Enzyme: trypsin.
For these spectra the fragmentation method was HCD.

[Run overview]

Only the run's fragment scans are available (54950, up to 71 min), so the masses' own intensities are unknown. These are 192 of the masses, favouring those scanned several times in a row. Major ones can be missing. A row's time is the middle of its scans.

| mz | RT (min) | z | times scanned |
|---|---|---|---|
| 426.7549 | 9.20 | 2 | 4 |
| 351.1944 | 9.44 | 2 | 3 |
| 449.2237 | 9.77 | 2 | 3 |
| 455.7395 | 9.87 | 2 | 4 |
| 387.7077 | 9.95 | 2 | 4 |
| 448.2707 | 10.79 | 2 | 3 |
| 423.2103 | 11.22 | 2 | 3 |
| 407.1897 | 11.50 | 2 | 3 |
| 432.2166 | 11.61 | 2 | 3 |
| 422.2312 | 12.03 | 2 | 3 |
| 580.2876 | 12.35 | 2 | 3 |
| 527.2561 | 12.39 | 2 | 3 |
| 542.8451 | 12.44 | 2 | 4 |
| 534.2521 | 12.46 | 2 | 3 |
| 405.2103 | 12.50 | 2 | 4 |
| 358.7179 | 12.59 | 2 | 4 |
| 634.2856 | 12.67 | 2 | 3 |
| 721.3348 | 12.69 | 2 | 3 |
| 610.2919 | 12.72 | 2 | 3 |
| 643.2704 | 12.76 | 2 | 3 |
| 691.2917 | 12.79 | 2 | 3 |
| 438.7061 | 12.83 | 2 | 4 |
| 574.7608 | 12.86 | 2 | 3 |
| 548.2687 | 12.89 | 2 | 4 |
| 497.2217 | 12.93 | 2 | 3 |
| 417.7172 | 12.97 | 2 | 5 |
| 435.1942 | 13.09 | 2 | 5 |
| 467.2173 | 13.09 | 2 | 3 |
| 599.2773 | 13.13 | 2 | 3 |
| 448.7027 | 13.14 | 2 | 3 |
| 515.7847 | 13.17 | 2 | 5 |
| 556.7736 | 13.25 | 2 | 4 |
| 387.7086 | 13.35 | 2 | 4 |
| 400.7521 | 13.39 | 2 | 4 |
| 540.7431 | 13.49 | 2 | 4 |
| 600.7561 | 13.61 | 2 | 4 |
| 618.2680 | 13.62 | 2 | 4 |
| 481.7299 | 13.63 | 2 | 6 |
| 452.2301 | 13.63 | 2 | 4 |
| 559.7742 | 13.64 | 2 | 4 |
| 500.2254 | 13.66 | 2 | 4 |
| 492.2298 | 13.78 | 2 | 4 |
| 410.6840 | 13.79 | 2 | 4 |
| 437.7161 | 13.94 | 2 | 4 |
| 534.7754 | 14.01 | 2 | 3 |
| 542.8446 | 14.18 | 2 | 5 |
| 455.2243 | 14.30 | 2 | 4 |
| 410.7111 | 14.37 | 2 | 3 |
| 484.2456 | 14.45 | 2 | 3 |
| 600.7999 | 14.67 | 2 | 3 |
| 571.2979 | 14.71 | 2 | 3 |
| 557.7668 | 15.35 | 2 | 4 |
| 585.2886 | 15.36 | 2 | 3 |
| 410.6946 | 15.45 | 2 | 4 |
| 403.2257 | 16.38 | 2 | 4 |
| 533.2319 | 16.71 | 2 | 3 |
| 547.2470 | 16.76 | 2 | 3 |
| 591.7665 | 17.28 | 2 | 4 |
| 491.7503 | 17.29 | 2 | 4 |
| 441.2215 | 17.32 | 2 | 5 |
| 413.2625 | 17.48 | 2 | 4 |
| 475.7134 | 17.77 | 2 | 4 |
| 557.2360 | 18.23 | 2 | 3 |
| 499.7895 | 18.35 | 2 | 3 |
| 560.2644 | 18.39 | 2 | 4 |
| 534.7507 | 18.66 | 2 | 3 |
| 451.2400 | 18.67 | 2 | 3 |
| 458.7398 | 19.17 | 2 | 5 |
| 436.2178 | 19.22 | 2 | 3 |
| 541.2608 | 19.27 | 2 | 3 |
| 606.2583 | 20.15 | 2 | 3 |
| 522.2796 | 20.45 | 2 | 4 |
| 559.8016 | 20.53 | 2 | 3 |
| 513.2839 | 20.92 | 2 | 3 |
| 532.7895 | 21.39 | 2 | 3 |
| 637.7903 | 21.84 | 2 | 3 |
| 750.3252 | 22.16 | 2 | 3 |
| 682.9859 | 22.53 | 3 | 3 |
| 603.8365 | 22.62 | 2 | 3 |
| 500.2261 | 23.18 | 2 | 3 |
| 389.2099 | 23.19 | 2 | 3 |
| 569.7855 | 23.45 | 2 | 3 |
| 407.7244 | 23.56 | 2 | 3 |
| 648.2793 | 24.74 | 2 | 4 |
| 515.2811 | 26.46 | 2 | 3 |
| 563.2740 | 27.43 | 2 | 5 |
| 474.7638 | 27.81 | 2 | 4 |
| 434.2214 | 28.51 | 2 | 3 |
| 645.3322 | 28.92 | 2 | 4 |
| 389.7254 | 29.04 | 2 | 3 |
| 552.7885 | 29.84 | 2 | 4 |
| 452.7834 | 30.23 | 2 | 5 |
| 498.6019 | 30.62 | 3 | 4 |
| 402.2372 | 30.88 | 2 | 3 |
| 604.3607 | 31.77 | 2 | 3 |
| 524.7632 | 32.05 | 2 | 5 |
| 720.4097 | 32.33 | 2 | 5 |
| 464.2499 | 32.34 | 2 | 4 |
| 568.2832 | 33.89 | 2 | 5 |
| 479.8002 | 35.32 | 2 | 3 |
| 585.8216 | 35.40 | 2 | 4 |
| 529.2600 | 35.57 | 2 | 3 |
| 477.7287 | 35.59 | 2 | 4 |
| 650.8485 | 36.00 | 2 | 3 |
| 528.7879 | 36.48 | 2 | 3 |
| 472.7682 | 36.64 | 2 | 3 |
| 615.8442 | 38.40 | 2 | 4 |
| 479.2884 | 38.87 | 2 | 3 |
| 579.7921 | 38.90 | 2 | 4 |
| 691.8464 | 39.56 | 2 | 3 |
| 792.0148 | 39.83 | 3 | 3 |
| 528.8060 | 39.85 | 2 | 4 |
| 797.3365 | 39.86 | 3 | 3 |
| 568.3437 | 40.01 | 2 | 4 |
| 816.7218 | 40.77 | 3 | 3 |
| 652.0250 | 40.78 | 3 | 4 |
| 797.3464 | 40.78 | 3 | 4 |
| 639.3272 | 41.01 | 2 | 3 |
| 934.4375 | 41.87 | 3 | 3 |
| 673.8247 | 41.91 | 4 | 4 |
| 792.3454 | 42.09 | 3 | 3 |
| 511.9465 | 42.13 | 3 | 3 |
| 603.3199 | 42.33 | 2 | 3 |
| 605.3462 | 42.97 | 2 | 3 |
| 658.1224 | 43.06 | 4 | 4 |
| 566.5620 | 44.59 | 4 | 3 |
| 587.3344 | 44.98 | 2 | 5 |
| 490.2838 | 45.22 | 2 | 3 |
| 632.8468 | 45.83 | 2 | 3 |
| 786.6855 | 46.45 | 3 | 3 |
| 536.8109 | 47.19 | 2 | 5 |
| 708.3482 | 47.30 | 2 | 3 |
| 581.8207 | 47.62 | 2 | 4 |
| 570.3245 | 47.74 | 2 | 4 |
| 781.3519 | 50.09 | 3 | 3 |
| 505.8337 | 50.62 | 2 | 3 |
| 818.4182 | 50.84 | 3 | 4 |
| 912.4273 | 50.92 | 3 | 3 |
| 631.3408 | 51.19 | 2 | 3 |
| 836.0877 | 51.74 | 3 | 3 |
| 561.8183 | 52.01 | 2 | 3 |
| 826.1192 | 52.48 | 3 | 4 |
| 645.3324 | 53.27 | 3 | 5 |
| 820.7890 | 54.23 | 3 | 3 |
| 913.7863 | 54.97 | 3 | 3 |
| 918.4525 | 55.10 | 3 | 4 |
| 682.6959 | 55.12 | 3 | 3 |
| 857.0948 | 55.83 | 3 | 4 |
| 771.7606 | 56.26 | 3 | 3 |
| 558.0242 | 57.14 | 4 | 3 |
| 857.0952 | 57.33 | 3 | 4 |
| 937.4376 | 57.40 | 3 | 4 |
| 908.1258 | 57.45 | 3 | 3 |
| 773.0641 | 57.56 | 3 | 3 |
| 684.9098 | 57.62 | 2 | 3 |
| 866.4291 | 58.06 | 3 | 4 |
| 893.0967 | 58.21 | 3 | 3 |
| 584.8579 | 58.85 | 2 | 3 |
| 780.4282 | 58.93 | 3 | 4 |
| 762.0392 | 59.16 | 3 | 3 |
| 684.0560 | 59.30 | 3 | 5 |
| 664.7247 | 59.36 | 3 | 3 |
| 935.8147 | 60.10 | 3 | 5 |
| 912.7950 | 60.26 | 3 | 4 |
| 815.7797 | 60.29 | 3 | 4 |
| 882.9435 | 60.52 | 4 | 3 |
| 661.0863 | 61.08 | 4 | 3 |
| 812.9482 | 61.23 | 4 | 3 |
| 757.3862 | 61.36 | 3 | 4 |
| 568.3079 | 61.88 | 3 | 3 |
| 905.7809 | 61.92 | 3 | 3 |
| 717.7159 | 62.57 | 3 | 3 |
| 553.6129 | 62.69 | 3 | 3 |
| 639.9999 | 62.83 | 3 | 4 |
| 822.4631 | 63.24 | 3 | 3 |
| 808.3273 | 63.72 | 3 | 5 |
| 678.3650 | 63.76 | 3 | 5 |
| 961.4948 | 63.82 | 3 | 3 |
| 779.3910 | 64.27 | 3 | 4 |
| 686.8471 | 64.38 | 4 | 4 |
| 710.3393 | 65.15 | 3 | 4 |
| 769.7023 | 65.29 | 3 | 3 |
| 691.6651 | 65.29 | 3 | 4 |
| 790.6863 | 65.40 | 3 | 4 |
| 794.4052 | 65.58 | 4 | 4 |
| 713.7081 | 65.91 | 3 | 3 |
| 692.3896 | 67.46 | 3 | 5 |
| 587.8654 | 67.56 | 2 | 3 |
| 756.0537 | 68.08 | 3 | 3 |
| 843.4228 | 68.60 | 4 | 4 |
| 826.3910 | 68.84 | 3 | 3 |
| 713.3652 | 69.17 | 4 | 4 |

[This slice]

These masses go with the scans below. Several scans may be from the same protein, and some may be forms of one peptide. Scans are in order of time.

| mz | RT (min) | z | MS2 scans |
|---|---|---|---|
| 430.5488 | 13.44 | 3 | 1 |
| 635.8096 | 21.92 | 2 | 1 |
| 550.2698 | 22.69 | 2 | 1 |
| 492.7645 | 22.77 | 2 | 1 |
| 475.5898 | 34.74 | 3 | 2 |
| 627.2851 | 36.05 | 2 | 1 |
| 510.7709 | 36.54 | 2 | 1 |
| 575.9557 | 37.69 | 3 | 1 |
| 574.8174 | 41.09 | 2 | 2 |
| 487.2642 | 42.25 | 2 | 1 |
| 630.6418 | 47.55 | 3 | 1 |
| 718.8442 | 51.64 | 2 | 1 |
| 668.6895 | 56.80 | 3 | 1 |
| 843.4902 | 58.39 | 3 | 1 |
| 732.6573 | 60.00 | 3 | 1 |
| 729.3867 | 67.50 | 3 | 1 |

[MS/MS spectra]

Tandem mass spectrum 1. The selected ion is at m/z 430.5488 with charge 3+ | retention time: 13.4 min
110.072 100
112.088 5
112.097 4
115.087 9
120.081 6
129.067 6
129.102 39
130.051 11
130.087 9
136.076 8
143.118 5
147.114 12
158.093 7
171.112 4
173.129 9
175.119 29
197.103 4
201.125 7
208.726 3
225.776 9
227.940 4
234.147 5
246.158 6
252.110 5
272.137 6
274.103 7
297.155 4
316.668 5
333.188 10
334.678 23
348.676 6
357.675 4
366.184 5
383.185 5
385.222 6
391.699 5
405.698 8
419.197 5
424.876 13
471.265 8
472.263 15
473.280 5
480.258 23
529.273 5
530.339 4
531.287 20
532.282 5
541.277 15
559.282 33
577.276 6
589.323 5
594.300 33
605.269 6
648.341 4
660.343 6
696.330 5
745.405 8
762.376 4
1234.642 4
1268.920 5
Peptide: RDISSHNFSAR
Estimated probability: 99%
Next best: none
Annotated peaks:
175.12,y1 +R
246.16,y2 +A
333.19,y3 +S
480.26,y4 +F
594.30,y5 +N
366.18,y6++ +H
272.14,b2 +RD
385.22,b3 +I
559.28,b5 +SS
348.68,b6++ +H
405.70,b7++ +N
158.09,y1-NH3
577.28,y5-NH3
357.68,y6-NH3++
541.28,b5-H2O
531.29,a5
424.88,prec-NH3+++
173.13,int(IS-CO)
201.13,int(IS)
252.11,int(HN)
110.07,imm(H)
112.09,imm(R-NH3)
120.08,imm(F)

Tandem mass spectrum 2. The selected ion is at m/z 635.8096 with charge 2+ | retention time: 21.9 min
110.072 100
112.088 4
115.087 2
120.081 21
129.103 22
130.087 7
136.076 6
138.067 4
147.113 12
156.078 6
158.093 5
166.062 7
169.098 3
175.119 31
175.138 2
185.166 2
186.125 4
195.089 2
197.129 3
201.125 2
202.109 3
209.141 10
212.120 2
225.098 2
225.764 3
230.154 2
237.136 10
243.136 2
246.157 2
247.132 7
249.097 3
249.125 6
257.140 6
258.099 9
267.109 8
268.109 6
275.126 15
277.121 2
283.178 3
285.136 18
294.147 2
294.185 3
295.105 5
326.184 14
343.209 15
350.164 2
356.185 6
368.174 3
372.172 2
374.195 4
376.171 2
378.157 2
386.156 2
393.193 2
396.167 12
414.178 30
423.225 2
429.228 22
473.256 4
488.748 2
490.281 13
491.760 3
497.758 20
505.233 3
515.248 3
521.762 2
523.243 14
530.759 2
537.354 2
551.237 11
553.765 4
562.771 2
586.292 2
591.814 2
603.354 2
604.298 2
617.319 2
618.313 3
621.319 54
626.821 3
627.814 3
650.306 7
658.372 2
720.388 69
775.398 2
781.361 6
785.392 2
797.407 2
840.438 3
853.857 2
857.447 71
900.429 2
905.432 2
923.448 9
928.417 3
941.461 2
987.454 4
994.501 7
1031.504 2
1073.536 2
Peptide: FEHHVMFPAR
Estimated probability: 99%
Next best: none
Annotated peaks:
175.12,y1 +R
246.16,y2 +A
343.21,y3 +P
490.28,y4 +F
621.32,y5 +M
720.39,y6 +V
857.45,y7 +H
429.23,y7++
994.50,y8 +H
497.76,y8++
277.12,b2 +FE
414.18,b3 +H
551.24,b4 +H
650.31,b5 +V
928.42,b7 +MF
158.09,y1-NH3
326.18,y3-NH3
473.26,y4-NH3
604.30,y5-NH3
553.77,y9-NH3++
396.17,b3-H2O
249.13,a2
523.24,a4
169.10,int(PA)
209.14,int(HV-CO)
237.14,int(HV)
247.13,int(HH-CO)
249.10,int(EH-H2O)
267.11,int(EH)
275.13,int(HH)
368.17,int(HVM)
374.20,int(HHV)
376.17,int(MFP)
505.23,int(HHVM)
515.25,int(HVMF)
110.07,imm(H)
112.09,imm(R-NH3)
120.08,imm(F)

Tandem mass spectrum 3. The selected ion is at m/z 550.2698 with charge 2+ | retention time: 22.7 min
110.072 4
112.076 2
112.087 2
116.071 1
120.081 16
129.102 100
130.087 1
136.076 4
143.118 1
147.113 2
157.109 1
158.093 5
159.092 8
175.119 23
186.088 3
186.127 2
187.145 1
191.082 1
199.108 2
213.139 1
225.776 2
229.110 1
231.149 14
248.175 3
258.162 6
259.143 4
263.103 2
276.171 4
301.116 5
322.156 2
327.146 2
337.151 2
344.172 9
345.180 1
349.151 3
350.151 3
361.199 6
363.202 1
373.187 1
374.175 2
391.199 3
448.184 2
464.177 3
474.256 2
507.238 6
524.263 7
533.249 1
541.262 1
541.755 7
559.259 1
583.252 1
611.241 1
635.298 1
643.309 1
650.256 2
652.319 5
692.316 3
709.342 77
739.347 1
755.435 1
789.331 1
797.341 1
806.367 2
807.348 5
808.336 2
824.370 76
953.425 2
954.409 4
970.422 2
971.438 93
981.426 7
Peptide: KFDGQYWR
Estimated probability: 99%
Next best: none
Annotated peaks:
175.12,y1 +R
361.20,y2 +W
524.26,y3 +Y
652.32,y4 +Q
709.34,y5 +G
824.37,y6 +D
971.44,y7 +F
276.17,b2 +KF
391.20,b3 +D
739.35,b6 +GQY
157.11,y1-H2O
158.09,y1-NH3
344.17,y2-NH3
507.24,y3-NH3
635.30,y4-NH3
692.32,y5-NH3
806.37,y6-H2O
807.35,y6-NH3
953.43,y7-H2O
954.41,y7-NH3
258.16,b2-H2O
259.14,b2-NH3
373.19,b3-H2O
374.18,b3-NH3
248.18,a2
363.20,a3
541.26,prec-H2O++
541.76,prec-NH3++
186.09,int(GQ)
263.10,int(FD)
301.12,int(DGQ)
322.16,int(YW-CO)
349.15,int(GQY)
350.15,int(YW)
448.18,int(FDGQ)
464.18,int(DGQY)
112.09,imm(R-NH3)
120.08,imm(F)
136.08,imm(Y)
159.09,imm(W)

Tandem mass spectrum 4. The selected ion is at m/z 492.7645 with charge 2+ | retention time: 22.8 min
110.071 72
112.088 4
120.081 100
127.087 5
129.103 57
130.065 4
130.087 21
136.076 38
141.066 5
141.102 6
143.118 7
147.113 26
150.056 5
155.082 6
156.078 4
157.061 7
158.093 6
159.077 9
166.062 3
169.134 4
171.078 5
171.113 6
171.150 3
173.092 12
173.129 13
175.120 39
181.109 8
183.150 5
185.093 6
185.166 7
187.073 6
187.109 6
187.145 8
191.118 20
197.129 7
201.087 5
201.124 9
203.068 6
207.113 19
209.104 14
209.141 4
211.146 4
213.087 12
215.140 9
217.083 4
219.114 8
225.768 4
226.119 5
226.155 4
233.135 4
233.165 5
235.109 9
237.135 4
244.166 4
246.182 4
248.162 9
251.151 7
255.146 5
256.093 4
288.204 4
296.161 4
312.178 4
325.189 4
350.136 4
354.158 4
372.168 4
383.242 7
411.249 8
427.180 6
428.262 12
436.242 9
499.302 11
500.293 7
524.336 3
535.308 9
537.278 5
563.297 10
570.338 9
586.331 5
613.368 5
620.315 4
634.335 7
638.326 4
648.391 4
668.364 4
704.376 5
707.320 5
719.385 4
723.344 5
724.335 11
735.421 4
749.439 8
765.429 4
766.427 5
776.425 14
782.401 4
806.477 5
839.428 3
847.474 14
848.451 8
Peptide: HAYIPIDR
Estimated probability: 95%
Next best: none
Annotated peaks:
175.12,y1 +R
500.29,y4 +PID
613.37,y5 +I
776.43,y6 +Y
847.47,y7 +A
209.10,b2 +HA
372.17,b3 +Y
158.09,y1-NH3
354.16,b3-H2O
181.11,a2
110.07,imm(H)
112.09,imm(R-NH3)
136.08,imm(Y)

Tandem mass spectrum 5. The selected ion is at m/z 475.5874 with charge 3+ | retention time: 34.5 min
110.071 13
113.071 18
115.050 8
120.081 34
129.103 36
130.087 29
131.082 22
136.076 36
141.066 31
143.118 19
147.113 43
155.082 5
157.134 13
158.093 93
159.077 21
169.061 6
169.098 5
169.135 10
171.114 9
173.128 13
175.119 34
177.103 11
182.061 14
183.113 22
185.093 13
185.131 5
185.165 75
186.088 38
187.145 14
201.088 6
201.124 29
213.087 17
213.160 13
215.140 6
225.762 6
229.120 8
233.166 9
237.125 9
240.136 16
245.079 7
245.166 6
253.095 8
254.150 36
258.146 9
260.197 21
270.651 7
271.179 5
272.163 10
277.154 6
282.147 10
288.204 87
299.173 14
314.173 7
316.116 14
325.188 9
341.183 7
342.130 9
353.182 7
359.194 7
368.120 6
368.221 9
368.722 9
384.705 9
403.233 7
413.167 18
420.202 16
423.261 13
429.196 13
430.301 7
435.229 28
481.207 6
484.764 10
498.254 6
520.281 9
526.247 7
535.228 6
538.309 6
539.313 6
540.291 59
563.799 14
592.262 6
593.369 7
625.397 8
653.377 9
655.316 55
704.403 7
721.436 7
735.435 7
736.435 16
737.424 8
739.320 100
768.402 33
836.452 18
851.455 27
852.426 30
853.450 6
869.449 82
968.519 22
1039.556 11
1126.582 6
Peptide: NALSAVTIDHDLR
Estimated probability: 99%
Next best: none
Annotated peaks:
175.12,y1 +R
288.20,y2 +L
403.23,y3 +D
540.29,y4 +H
270.65,y4++
655.32,y5 +D
768.40,y6 +I
384.71,y6++
869.45,y7 +T
435.23,y7++
968.52,y8 +V
484.76,y8++
1039.56,y9 +A
520.28,y9++
1126.58,y10 +S
563.80,y10++
186.09,b2 +NA
299.17,b3 +L
852.43,y7-NH3
169.06,b2-NH3
282.15,b3-NH3
158.09,a2
271.18,a3
240.14,int(SAV-H2O)
254.15,int(ALS-H2O)
258.15,int(SAV)
272.16,int(ALS)
359.19,int(SAVT)
368.12,int(DHD)
481.21,int(IDHD)
110.07,imm(H)

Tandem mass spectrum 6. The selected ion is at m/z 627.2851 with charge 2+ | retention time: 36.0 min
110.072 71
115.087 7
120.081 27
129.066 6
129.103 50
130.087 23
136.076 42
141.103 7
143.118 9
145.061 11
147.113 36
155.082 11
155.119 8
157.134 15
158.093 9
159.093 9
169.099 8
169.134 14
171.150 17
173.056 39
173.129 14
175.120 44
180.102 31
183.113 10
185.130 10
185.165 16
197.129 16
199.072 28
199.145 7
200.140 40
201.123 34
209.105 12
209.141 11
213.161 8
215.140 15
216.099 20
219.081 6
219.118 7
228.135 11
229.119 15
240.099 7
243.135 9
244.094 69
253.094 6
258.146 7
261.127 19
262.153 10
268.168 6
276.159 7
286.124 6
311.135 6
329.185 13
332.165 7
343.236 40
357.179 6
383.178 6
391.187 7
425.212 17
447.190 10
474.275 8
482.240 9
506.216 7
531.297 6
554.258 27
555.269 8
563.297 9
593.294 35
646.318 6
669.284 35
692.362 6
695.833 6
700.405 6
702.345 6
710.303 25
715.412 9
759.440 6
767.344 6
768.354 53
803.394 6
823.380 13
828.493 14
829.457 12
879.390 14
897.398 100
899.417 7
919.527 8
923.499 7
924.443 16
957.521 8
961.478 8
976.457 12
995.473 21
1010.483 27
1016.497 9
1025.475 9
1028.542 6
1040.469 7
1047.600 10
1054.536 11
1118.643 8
Peptide: N[Deamidated]GAIEVDEYSR
Estimated probability: 98%
Next best: none
Annotated peaks:
175.12,y1 +R
262.15,y2 +S
425.21,y3 +Y
554.26,y4 +E
669.28,y5 +D
768.35,y6 +V
897.40,y7 +E
1010.48,y8 +I
173.06,b2 +N[Deamidated]G
244.09,b3 +A
357.18,b4 +I
158.09,y1-NH3
879.39,y7-H2O
145.06,a2
216.10,a3
329.19,a4
136.08,imm(Y)

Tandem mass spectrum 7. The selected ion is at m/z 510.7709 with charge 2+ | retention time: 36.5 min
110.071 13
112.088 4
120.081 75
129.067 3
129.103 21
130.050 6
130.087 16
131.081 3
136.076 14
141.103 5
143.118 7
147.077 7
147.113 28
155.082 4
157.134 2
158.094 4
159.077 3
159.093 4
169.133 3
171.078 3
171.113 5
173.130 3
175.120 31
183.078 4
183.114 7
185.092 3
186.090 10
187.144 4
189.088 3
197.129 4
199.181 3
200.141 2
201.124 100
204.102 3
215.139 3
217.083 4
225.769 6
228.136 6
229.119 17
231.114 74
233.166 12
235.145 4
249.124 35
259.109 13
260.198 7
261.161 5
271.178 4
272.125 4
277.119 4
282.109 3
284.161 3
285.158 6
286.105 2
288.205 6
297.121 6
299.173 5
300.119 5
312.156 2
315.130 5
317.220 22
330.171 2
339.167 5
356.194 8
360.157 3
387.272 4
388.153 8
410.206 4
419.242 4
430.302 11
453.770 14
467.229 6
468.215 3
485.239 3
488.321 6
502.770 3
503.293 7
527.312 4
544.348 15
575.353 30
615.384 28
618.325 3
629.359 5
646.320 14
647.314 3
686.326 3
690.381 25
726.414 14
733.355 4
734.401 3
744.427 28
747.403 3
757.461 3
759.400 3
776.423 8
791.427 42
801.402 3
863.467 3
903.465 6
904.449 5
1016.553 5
Peptide: EFEANLGIK
Estimated probability: 99%
Next best: none
Annotated peaks:
147.11,y1 +K
260.20,y2 +I
317.22,y3 +G
430.30,y4 +L
544.35,y5 +N
615.38,y6 +A
744.43,y7 +E
277.12,b2 +EF
129.10,y1-H2O
130.09,y1-NH3
726.41,y7-H2O
259.11,b2-H2O
388.15,b3-H2O
249.12,a2
285.16,int(NLG)
297.12,int(EAN-H2O)
299.17,int(ANL)
315.13,int(EAN)
356.19,int(ANLG)
120.08,imm(F)

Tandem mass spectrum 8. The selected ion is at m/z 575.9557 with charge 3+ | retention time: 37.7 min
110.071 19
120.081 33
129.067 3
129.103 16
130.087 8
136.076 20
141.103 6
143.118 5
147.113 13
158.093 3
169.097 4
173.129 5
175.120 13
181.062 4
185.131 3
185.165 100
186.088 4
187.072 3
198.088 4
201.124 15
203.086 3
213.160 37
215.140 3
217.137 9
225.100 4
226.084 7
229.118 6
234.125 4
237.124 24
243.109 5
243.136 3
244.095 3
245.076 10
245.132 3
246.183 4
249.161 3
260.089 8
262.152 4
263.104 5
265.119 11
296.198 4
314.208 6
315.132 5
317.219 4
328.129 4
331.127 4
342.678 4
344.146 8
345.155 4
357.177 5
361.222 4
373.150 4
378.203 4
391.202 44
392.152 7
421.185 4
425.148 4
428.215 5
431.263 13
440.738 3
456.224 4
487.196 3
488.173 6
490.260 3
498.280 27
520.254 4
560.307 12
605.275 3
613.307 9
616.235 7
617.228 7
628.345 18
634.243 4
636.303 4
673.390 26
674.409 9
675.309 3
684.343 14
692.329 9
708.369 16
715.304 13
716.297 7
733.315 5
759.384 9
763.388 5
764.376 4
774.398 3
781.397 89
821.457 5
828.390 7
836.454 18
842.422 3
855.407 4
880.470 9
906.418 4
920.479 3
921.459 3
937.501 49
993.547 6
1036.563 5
Peptide: QNFDEVLVPADHVSR
Estimated probability: 99%
Next best: none
Annotated peaks:
175.12,y1 +R
262.15,y2 +S
361.22,y3 +V
498.28,y4 +H
613.31,y5 +D
684.34,y6 +A
342.68,y6++
781.40,y7 +P
391.20,y7++
880.47,y8 +V
440.74,y8++
993.55,y9 +L
243.11,b2 +QN
634.24,b5 +FDE
733.32,b6 +V
158.09,y1-NH3
763.39,y7-H2O
764.38,y7-NH3
225.10,b2-H2O
226.08,b2-NH3
373.15,b3-NH3
487.20,b4-H2O
488.17,b4-NH3
616.24,b5-H2O
617.23,b5-NH3
715.30,b6-H2O
716.30,b6-NH3
828.39,b7-H2O
344.15,int(DEV)
421.19,int(PADH)
520.25,int(PADHV)
110.07,imm(H)
120.08,imm(F)
Another precursor seems to contribute: SGDALFASVER (2+, m/z 576.29): b3 260.09, b4 331.13, y4 490.26, y6 708.37, y7 821.46

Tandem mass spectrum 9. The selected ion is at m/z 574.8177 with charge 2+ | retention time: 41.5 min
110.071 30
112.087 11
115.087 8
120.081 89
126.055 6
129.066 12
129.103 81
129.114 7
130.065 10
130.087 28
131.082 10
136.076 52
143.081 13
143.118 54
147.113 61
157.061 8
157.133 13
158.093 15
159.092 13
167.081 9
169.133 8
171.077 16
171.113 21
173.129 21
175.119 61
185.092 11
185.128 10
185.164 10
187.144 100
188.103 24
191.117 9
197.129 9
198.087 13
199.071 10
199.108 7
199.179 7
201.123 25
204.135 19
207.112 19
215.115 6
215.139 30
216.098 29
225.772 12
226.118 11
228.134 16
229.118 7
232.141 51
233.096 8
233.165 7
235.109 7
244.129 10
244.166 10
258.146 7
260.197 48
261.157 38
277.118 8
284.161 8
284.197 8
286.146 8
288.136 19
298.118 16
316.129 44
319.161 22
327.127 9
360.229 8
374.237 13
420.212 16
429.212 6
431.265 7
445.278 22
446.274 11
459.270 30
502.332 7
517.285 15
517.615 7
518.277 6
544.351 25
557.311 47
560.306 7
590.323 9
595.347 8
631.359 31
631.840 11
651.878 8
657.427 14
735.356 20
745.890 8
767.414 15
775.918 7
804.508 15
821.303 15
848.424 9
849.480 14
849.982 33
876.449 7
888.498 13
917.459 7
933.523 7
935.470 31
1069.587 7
Peptide: NTEFIVALNK
Estimated probability: 99%
Next best: none
Annotated peaks:
147.11,y1 +K
261.16,y2 +N
374.24,y3 +L
445.28,y4 +A
544.35,y5 +V
657.43,y6 +I
804.51,y7 +F
933.52,y8 +E
216.10,b2 +NT
888.50,b8
129.10,y1-H2O
130.09,y1-NH3
244.13,y2-NH3
198.09,b2-H2O
199.07,b2-NH3
327.13,b3-H2O
188.10,a2
284.20,int(IVA)
360.23,int(FIV)
431.27,int(FIVA)
120.08,imm(F)

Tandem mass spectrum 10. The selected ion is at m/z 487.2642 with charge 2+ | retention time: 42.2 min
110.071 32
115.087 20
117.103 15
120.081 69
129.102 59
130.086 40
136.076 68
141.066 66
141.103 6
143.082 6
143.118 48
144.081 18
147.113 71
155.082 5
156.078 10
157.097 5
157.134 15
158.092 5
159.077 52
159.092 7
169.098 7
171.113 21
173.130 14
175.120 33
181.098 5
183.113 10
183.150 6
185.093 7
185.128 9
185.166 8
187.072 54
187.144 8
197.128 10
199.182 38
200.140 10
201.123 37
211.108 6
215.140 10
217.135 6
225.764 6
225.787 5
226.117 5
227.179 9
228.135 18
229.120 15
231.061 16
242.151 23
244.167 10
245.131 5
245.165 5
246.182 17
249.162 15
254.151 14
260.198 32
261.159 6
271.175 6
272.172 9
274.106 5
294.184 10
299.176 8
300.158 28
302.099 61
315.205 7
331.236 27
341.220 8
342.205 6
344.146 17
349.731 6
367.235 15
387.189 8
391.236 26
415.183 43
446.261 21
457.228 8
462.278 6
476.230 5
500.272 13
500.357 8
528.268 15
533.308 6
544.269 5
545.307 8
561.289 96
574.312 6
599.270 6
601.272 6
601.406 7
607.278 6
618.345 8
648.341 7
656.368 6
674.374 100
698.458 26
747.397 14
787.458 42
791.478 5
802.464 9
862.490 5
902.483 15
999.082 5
Peptide: ADLIDDALK
Estimated probability: 99%
Next best: none
Annotated peaks:
147.11,y1 +K
260.20,y2 +L
331.24,y3 +A
446.26,y4 +D
561.29,y5 +D
674.37,y6 +I
787.46,y7 +L
902.48,y8 +D
187.07,b2 +AD
300.16,b3 +L
528.27,b5 +ID
129.10,y1-H2O
130.09,y1-NH3
544.27,y5-NH3
656.37,y6-H2O
159.08,a2
500.27,a5
302.10,int(DDA)
342.21,int(DLI)
344.15,int(IDD)
415.18,int(IDDA)
457.23,int(DLID)

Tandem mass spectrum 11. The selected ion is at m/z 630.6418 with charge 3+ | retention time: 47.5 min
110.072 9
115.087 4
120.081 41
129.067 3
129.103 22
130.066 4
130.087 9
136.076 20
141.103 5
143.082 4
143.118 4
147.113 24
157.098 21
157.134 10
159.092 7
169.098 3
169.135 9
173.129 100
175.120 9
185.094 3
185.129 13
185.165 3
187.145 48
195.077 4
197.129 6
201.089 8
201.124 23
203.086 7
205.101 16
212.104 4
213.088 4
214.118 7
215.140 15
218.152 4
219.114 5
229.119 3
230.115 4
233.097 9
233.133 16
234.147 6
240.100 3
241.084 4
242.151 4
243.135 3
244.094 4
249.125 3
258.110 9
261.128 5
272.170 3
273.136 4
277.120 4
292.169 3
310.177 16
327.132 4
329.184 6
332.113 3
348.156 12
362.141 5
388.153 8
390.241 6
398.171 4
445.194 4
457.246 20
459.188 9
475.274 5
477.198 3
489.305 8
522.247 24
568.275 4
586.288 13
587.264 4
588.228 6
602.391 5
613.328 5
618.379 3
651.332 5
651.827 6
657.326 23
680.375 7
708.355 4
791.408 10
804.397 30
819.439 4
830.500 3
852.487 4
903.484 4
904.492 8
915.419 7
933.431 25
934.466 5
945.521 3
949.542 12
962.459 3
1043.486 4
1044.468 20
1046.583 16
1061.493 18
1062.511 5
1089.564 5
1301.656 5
Peptide: TMEINPDNGIMEELRK
Estimated probability: 90%
Next best: none
Annotated peaks:
147.11,y1 +K
1301.66,y11
651.33,y11++
708.36,y12++ +N
233.10,b2 +TM
362.14,b3 +E
129.10,y1-H2O
130.09,y1-NH3
329.18,y5-NH3++
205.10,a2

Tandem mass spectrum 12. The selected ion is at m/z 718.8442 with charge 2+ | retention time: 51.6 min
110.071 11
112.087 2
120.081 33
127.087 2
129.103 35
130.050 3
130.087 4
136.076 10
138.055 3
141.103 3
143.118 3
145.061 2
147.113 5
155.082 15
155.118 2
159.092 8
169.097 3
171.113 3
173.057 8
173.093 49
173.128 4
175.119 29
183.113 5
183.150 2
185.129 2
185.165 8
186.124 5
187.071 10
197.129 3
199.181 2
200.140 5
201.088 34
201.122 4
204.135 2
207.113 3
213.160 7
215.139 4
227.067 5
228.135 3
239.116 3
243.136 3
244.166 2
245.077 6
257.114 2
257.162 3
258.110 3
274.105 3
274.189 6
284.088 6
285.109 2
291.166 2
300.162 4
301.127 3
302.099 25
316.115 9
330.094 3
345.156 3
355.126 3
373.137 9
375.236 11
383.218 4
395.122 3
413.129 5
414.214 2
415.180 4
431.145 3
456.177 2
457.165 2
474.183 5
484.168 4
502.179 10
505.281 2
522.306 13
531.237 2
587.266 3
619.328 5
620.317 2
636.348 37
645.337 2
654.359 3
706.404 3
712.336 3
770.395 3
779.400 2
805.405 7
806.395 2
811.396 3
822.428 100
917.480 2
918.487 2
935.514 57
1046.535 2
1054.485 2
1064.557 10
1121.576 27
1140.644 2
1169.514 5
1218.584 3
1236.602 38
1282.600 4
Peptide: AEDGEIWNFTVR
Estimated probability: 99%
Next best: none
Annotated peaks:
175.12,y1 +R
274.19,y2 +V
375.24,y3 +T
522.31,y4 +F
636.35,y5 +N
822.43,y6 +W
935.51,y7 +I
1064.56,y8 +E
1121.58,y9 +G
1236.60,y10 +D
201.09,b2 +AE
316.12,b3 +D
373.14,b4 +G
502.18,b5 +E
257.16,y2-NH3
505.28,y4-NH3
619.33,y5-NH3
805.41,y6-NH3
918.49,y7-NH3
1218.58,y10-H2O
355.13,b4-H2O
484.17,b5-H2O
173.09,a2
474.18,a5
145.06,int(DG-CO)
173.06,int(DG)
187.07,int(GE)
215.14,int(EI-CO)
227.07,int(ED-H2O)
243.14,int(EI)
245.08,int(ED)
284.09,int(EDG-H2O)
302.10,int(EDG)
414.21,int(IWN)
431.15,int(EDGE)
112.09,imm(R-NH3)
120.08,imm(F)
159.09,imm(W)

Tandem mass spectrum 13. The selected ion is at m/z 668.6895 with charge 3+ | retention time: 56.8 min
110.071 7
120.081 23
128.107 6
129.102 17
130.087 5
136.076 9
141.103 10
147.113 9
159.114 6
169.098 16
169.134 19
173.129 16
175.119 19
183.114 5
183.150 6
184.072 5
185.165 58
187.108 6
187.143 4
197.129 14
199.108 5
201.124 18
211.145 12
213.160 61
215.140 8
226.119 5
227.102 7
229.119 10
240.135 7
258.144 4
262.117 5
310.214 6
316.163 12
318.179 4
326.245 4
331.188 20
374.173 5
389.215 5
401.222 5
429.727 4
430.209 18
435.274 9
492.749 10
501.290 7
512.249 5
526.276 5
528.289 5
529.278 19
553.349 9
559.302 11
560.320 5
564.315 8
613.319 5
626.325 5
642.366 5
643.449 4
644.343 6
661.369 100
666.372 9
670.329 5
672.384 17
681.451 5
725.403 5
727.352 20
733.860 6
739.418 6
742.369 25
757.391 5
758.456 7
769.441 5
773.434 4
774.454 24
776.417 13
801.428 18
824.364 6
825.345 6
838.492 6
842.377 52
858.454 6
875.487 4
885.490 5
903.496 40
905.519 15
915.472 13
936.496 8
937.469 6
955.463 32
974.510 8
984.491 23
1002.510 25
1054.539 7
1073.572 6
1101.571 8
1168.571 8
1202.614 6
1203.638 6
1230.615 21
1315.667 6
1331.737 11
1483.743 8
Peptide: RPASFLEGGSVEIPEFLR
Estimated probability: 99%
Next best: none
Annotated peaks:
175.12,y1 +R
435.27,y3 +FL
564.32,y4 +E
661.37,y5 +P
331.19,y5++
774.45,y6 +I
903.50,y7 +E
1203.64,y11
559.30,b5
672.38,b6 +L
801.43,b7 +E
401.22,b7++
858.45,b8 +G
429.73,b8++
915.47,b9 +G
1002.51,b10 +S
1101.57,b11 +V
1230.62,b12 +E
644.34,y5-NH3
885.49,y7-H2O
1315.67,y12-NH3
984.49,b10-H2O
492.75,b10-H2O++
773.43,a7
974.51,a10
1073.57,a11
1202.61,a12
374.17,int(PEF)
120.08,imm(F)

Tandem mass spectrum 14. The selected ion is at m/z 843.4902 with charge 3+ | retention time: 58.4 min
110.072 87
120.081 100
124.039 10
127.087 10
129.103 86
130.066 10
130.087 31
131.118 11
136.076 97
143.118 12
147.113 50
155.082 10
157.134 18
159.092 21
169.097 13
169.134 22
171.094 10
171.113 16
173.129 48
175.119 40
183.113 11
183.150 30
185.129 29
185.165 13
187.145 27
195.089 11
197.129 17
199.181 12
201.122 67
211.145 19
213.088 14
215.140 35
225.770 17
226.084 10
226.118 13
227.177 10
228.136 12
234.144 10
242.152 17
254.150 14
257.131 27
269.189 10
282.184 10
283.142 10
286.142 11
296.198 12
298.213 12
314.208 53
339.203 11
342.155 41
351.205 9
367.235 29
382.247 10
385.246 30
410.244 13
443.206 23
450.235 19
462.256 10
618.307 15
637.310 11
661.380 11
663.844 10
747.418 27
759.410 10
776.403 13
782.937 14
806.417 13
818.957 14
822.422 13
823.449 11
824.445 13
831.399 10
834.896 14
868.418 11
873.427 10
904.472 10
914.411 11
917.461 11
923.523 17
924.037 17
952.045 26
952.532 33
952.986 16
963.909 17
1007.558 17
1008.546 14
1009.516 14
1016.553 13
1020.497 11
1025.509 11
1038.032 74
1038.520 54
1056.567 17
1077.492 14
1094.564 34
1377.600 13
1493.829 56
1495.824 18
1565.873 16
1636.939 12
Peptide: SLLALQGPLAAPVLQHLTKDDLSK
Estimated probability: 99%
Next best: none
Annotated peaks:
147.11,y1 +K
234.14,y2 +S
462.26,y4 +DL
806.42,y7 +TKD
1056.57,y9 +HL
1493.83,y13
747.42,y13++
782.94,y14++ +A
923.52,y17++ +PLA
952.05,y18++ +G
201.12,b2 +SL
314.21,b3 +L
385.25,b4 +A
129.10,y1-H2O
130.09,y1-NH3
1007.56,y19-NH3++
183.11,b2-H2O
296.20,b3-H2O
367.24,b4-H2O
173.13,a2
283.14,int(QGP)
298.21,int(LLA)
339.20,int(GPLA)
110.07,imm(H)

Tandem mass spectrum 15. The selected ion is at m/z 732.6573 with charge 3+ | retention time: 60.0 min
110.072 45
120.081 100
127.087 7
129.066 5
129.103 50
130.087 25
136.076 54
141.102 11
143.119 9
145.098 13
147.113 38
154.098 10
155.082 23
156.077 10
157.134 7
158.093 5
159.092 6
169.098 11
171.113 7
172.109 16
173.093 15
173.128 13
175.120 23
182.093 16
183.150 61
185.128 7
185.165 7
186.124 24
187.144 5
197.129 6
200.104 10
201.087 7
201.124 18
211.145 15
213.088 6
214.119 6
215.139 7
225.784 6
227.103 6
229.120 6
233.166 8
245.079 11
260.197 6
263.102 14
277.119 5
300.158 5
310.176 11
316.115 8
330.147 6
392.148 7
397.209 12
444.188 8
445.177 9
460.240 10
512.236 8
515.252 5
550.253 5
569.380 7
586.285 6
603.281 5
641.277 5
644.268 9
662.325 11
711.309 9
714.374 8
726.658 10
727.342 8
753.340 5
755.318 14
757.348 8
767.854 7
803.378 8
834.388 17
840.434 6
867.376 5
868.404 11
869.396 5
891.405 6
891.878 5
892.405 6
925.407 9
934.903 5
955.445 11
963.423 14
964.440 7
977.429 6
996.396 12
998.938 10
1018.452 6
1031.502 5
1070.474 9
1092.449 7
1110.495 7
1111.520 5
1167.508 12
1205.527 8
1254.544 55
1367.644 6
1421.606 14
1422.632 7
Peptide: QAFDEAISELDSLNEDSYK with a sodium ion in place of a proton (+21.982 Da); the site is not settled
Estimated probability: 90%
Next best: none
Annotated peaks:
147.11,y1 +K
310.18,y2 +Y
397.21,y3 +S
512.24,y4 +D
641.28,y5 +E
755.32,y6 +N
868.40,y7 +L
955.45,y8 +S
1092.45,y9 +D[Cation:Na]
1205.53,y10 +L
1421.61,y12 +SE
711.31,y12++
767.85,y13++ +I
803.38,y14++ +A
925.41,y16++ +DE
998.94,y17++ +F
200.10,b2 +QA
129.10,y1-H2O
130.09,y1-NH3
182.09,b2-H2O
330.15,b3-NH3
444.19,b4-H2O
445.18,b4-NH3
644.27,b6-H2O
757.35,b7-H2O
172.11,a2
726.66,prec-H2O+++
316.12,int(DEA)
392.15,int(FDE)
120.08,imm(F)
136.08,imm(Y)

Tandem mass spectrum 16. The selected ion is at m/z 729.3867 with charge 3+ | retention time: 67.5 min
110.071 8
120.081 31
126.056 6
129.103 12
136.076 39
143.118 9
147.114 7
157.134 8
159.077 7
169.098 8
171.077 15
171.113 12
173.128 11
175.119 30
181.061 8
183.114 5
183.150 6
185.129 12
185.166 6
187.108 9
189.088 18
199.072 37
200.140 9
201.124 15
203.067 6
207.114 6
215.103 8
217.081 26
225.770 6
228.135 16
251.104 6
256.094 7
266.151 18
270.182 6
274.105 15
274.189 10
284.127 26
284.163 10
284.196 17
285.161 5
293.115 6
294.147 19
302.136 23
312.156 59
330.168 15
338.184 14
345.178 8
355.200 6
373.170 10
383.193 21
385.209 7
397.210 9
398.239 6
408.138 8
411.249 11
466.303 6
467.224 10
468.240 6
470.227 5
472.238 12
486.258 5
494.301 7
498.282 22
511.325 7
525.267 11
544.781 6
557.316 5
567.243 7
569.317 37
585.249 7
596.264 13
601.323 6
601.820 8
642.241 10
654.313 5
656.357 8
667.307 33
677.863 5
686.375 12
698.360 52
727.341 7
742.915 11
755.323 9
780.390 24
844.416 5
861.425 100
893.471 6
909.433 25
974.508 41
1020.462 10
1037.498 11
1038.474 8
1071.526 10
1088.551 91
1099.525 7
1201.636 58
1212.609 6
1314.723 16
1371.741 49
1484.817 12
Peptide: ESLASDVLGLLNLYEASHVR
Estimated probability: 99%
Next best: none
Annotated peaks:
175.12,y1 +R
274.19,y2 +V
411.25,y3 +H
498.28,y4 +S
569.32,y5 +A
285.16,y5++
698.36,y6 +E
861.43,y7 +Y
974.51,y8 +L
1088.55,y9 +N
544.78,y9++
1201.64,y10 +L
601.32,y10++
1314.72,y11 +L
1371.74,y12 +G
686.38,y12++
1484.82,y13 +L
742.92,y13++
217.08,b2 +ES
330.17,b3 +L
1071.53,y9-NH3
677.86,y12-NH3++
199.07,b2-H2O
312.16,b3-H2O
383.19,b4-H2O
470.23,b5-H2O
585.25,b6-H2O
189.09,a2
143.12,int(LG-CO)
157.13,int(LA-CO)
159.08,int(AS)
171.11,int(LG)
173.13,int(SL-CO)
183.11,int(SL-H2O)
185.13,int(LA)
187.11,int(DV-CO)
200.14,int(LN-CO)
201.12,int(SL)
203.07,int(SD)
215.10,int(DV)
228.14,int(LN)
256.09,int(ASD-H2O)
270.18,int(VLG)
274.11,int(ASD)
284.13,int(SDV-H2O)
284.20,int(LGL)
293.12,int(YE)
302.14,int(SDV)
373.17,int(ASDV)
385.21,int(DVLG)
398.24,int(GLLN)
110.07,imm(H)
136.08,imm(Y)
601.82,y10++ isotope

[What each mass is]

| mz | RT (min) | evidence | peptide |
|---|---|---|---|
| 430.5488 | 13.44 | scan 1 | RDISSHNFSAR |
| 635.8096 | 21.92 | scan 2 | FEHHVMFPAR |
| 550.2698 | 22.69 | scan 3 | KFDGQYWR |
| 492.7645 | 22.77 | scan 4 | HAYIPIDR |
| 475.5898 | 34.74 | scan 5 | NALSAVTIDHDLR |
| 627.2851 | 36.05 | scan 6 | N[Deamidated]GAIEVDEYSR |
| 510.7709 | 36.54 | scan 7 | EFEANLGIK |
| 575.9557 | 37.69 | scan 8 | QNFDEVLVPADHVSR |
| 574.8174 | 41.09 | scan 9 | NTEFIVALNK |
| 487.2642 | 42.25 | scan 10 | ADLIDDALK |
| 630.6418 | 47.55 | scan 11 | TMEINPDNGIMEELRK |
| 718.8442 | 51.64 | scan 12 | AEDGEIWNFTVR |
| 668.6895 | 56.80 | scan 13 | RPASFLEGGSVEIPEFLR |
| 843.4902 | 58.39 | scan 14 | SLLALQGPLAAPVLQHLTKDDLSK |
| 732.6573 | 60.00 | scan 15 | QAFDEAISELDSLNEDSYK with a sodium ion in place of a proton (+21.982 Da) (unlocalised) |
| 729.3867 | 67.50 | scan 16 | ESLASDVLGLLNLYEASHVR |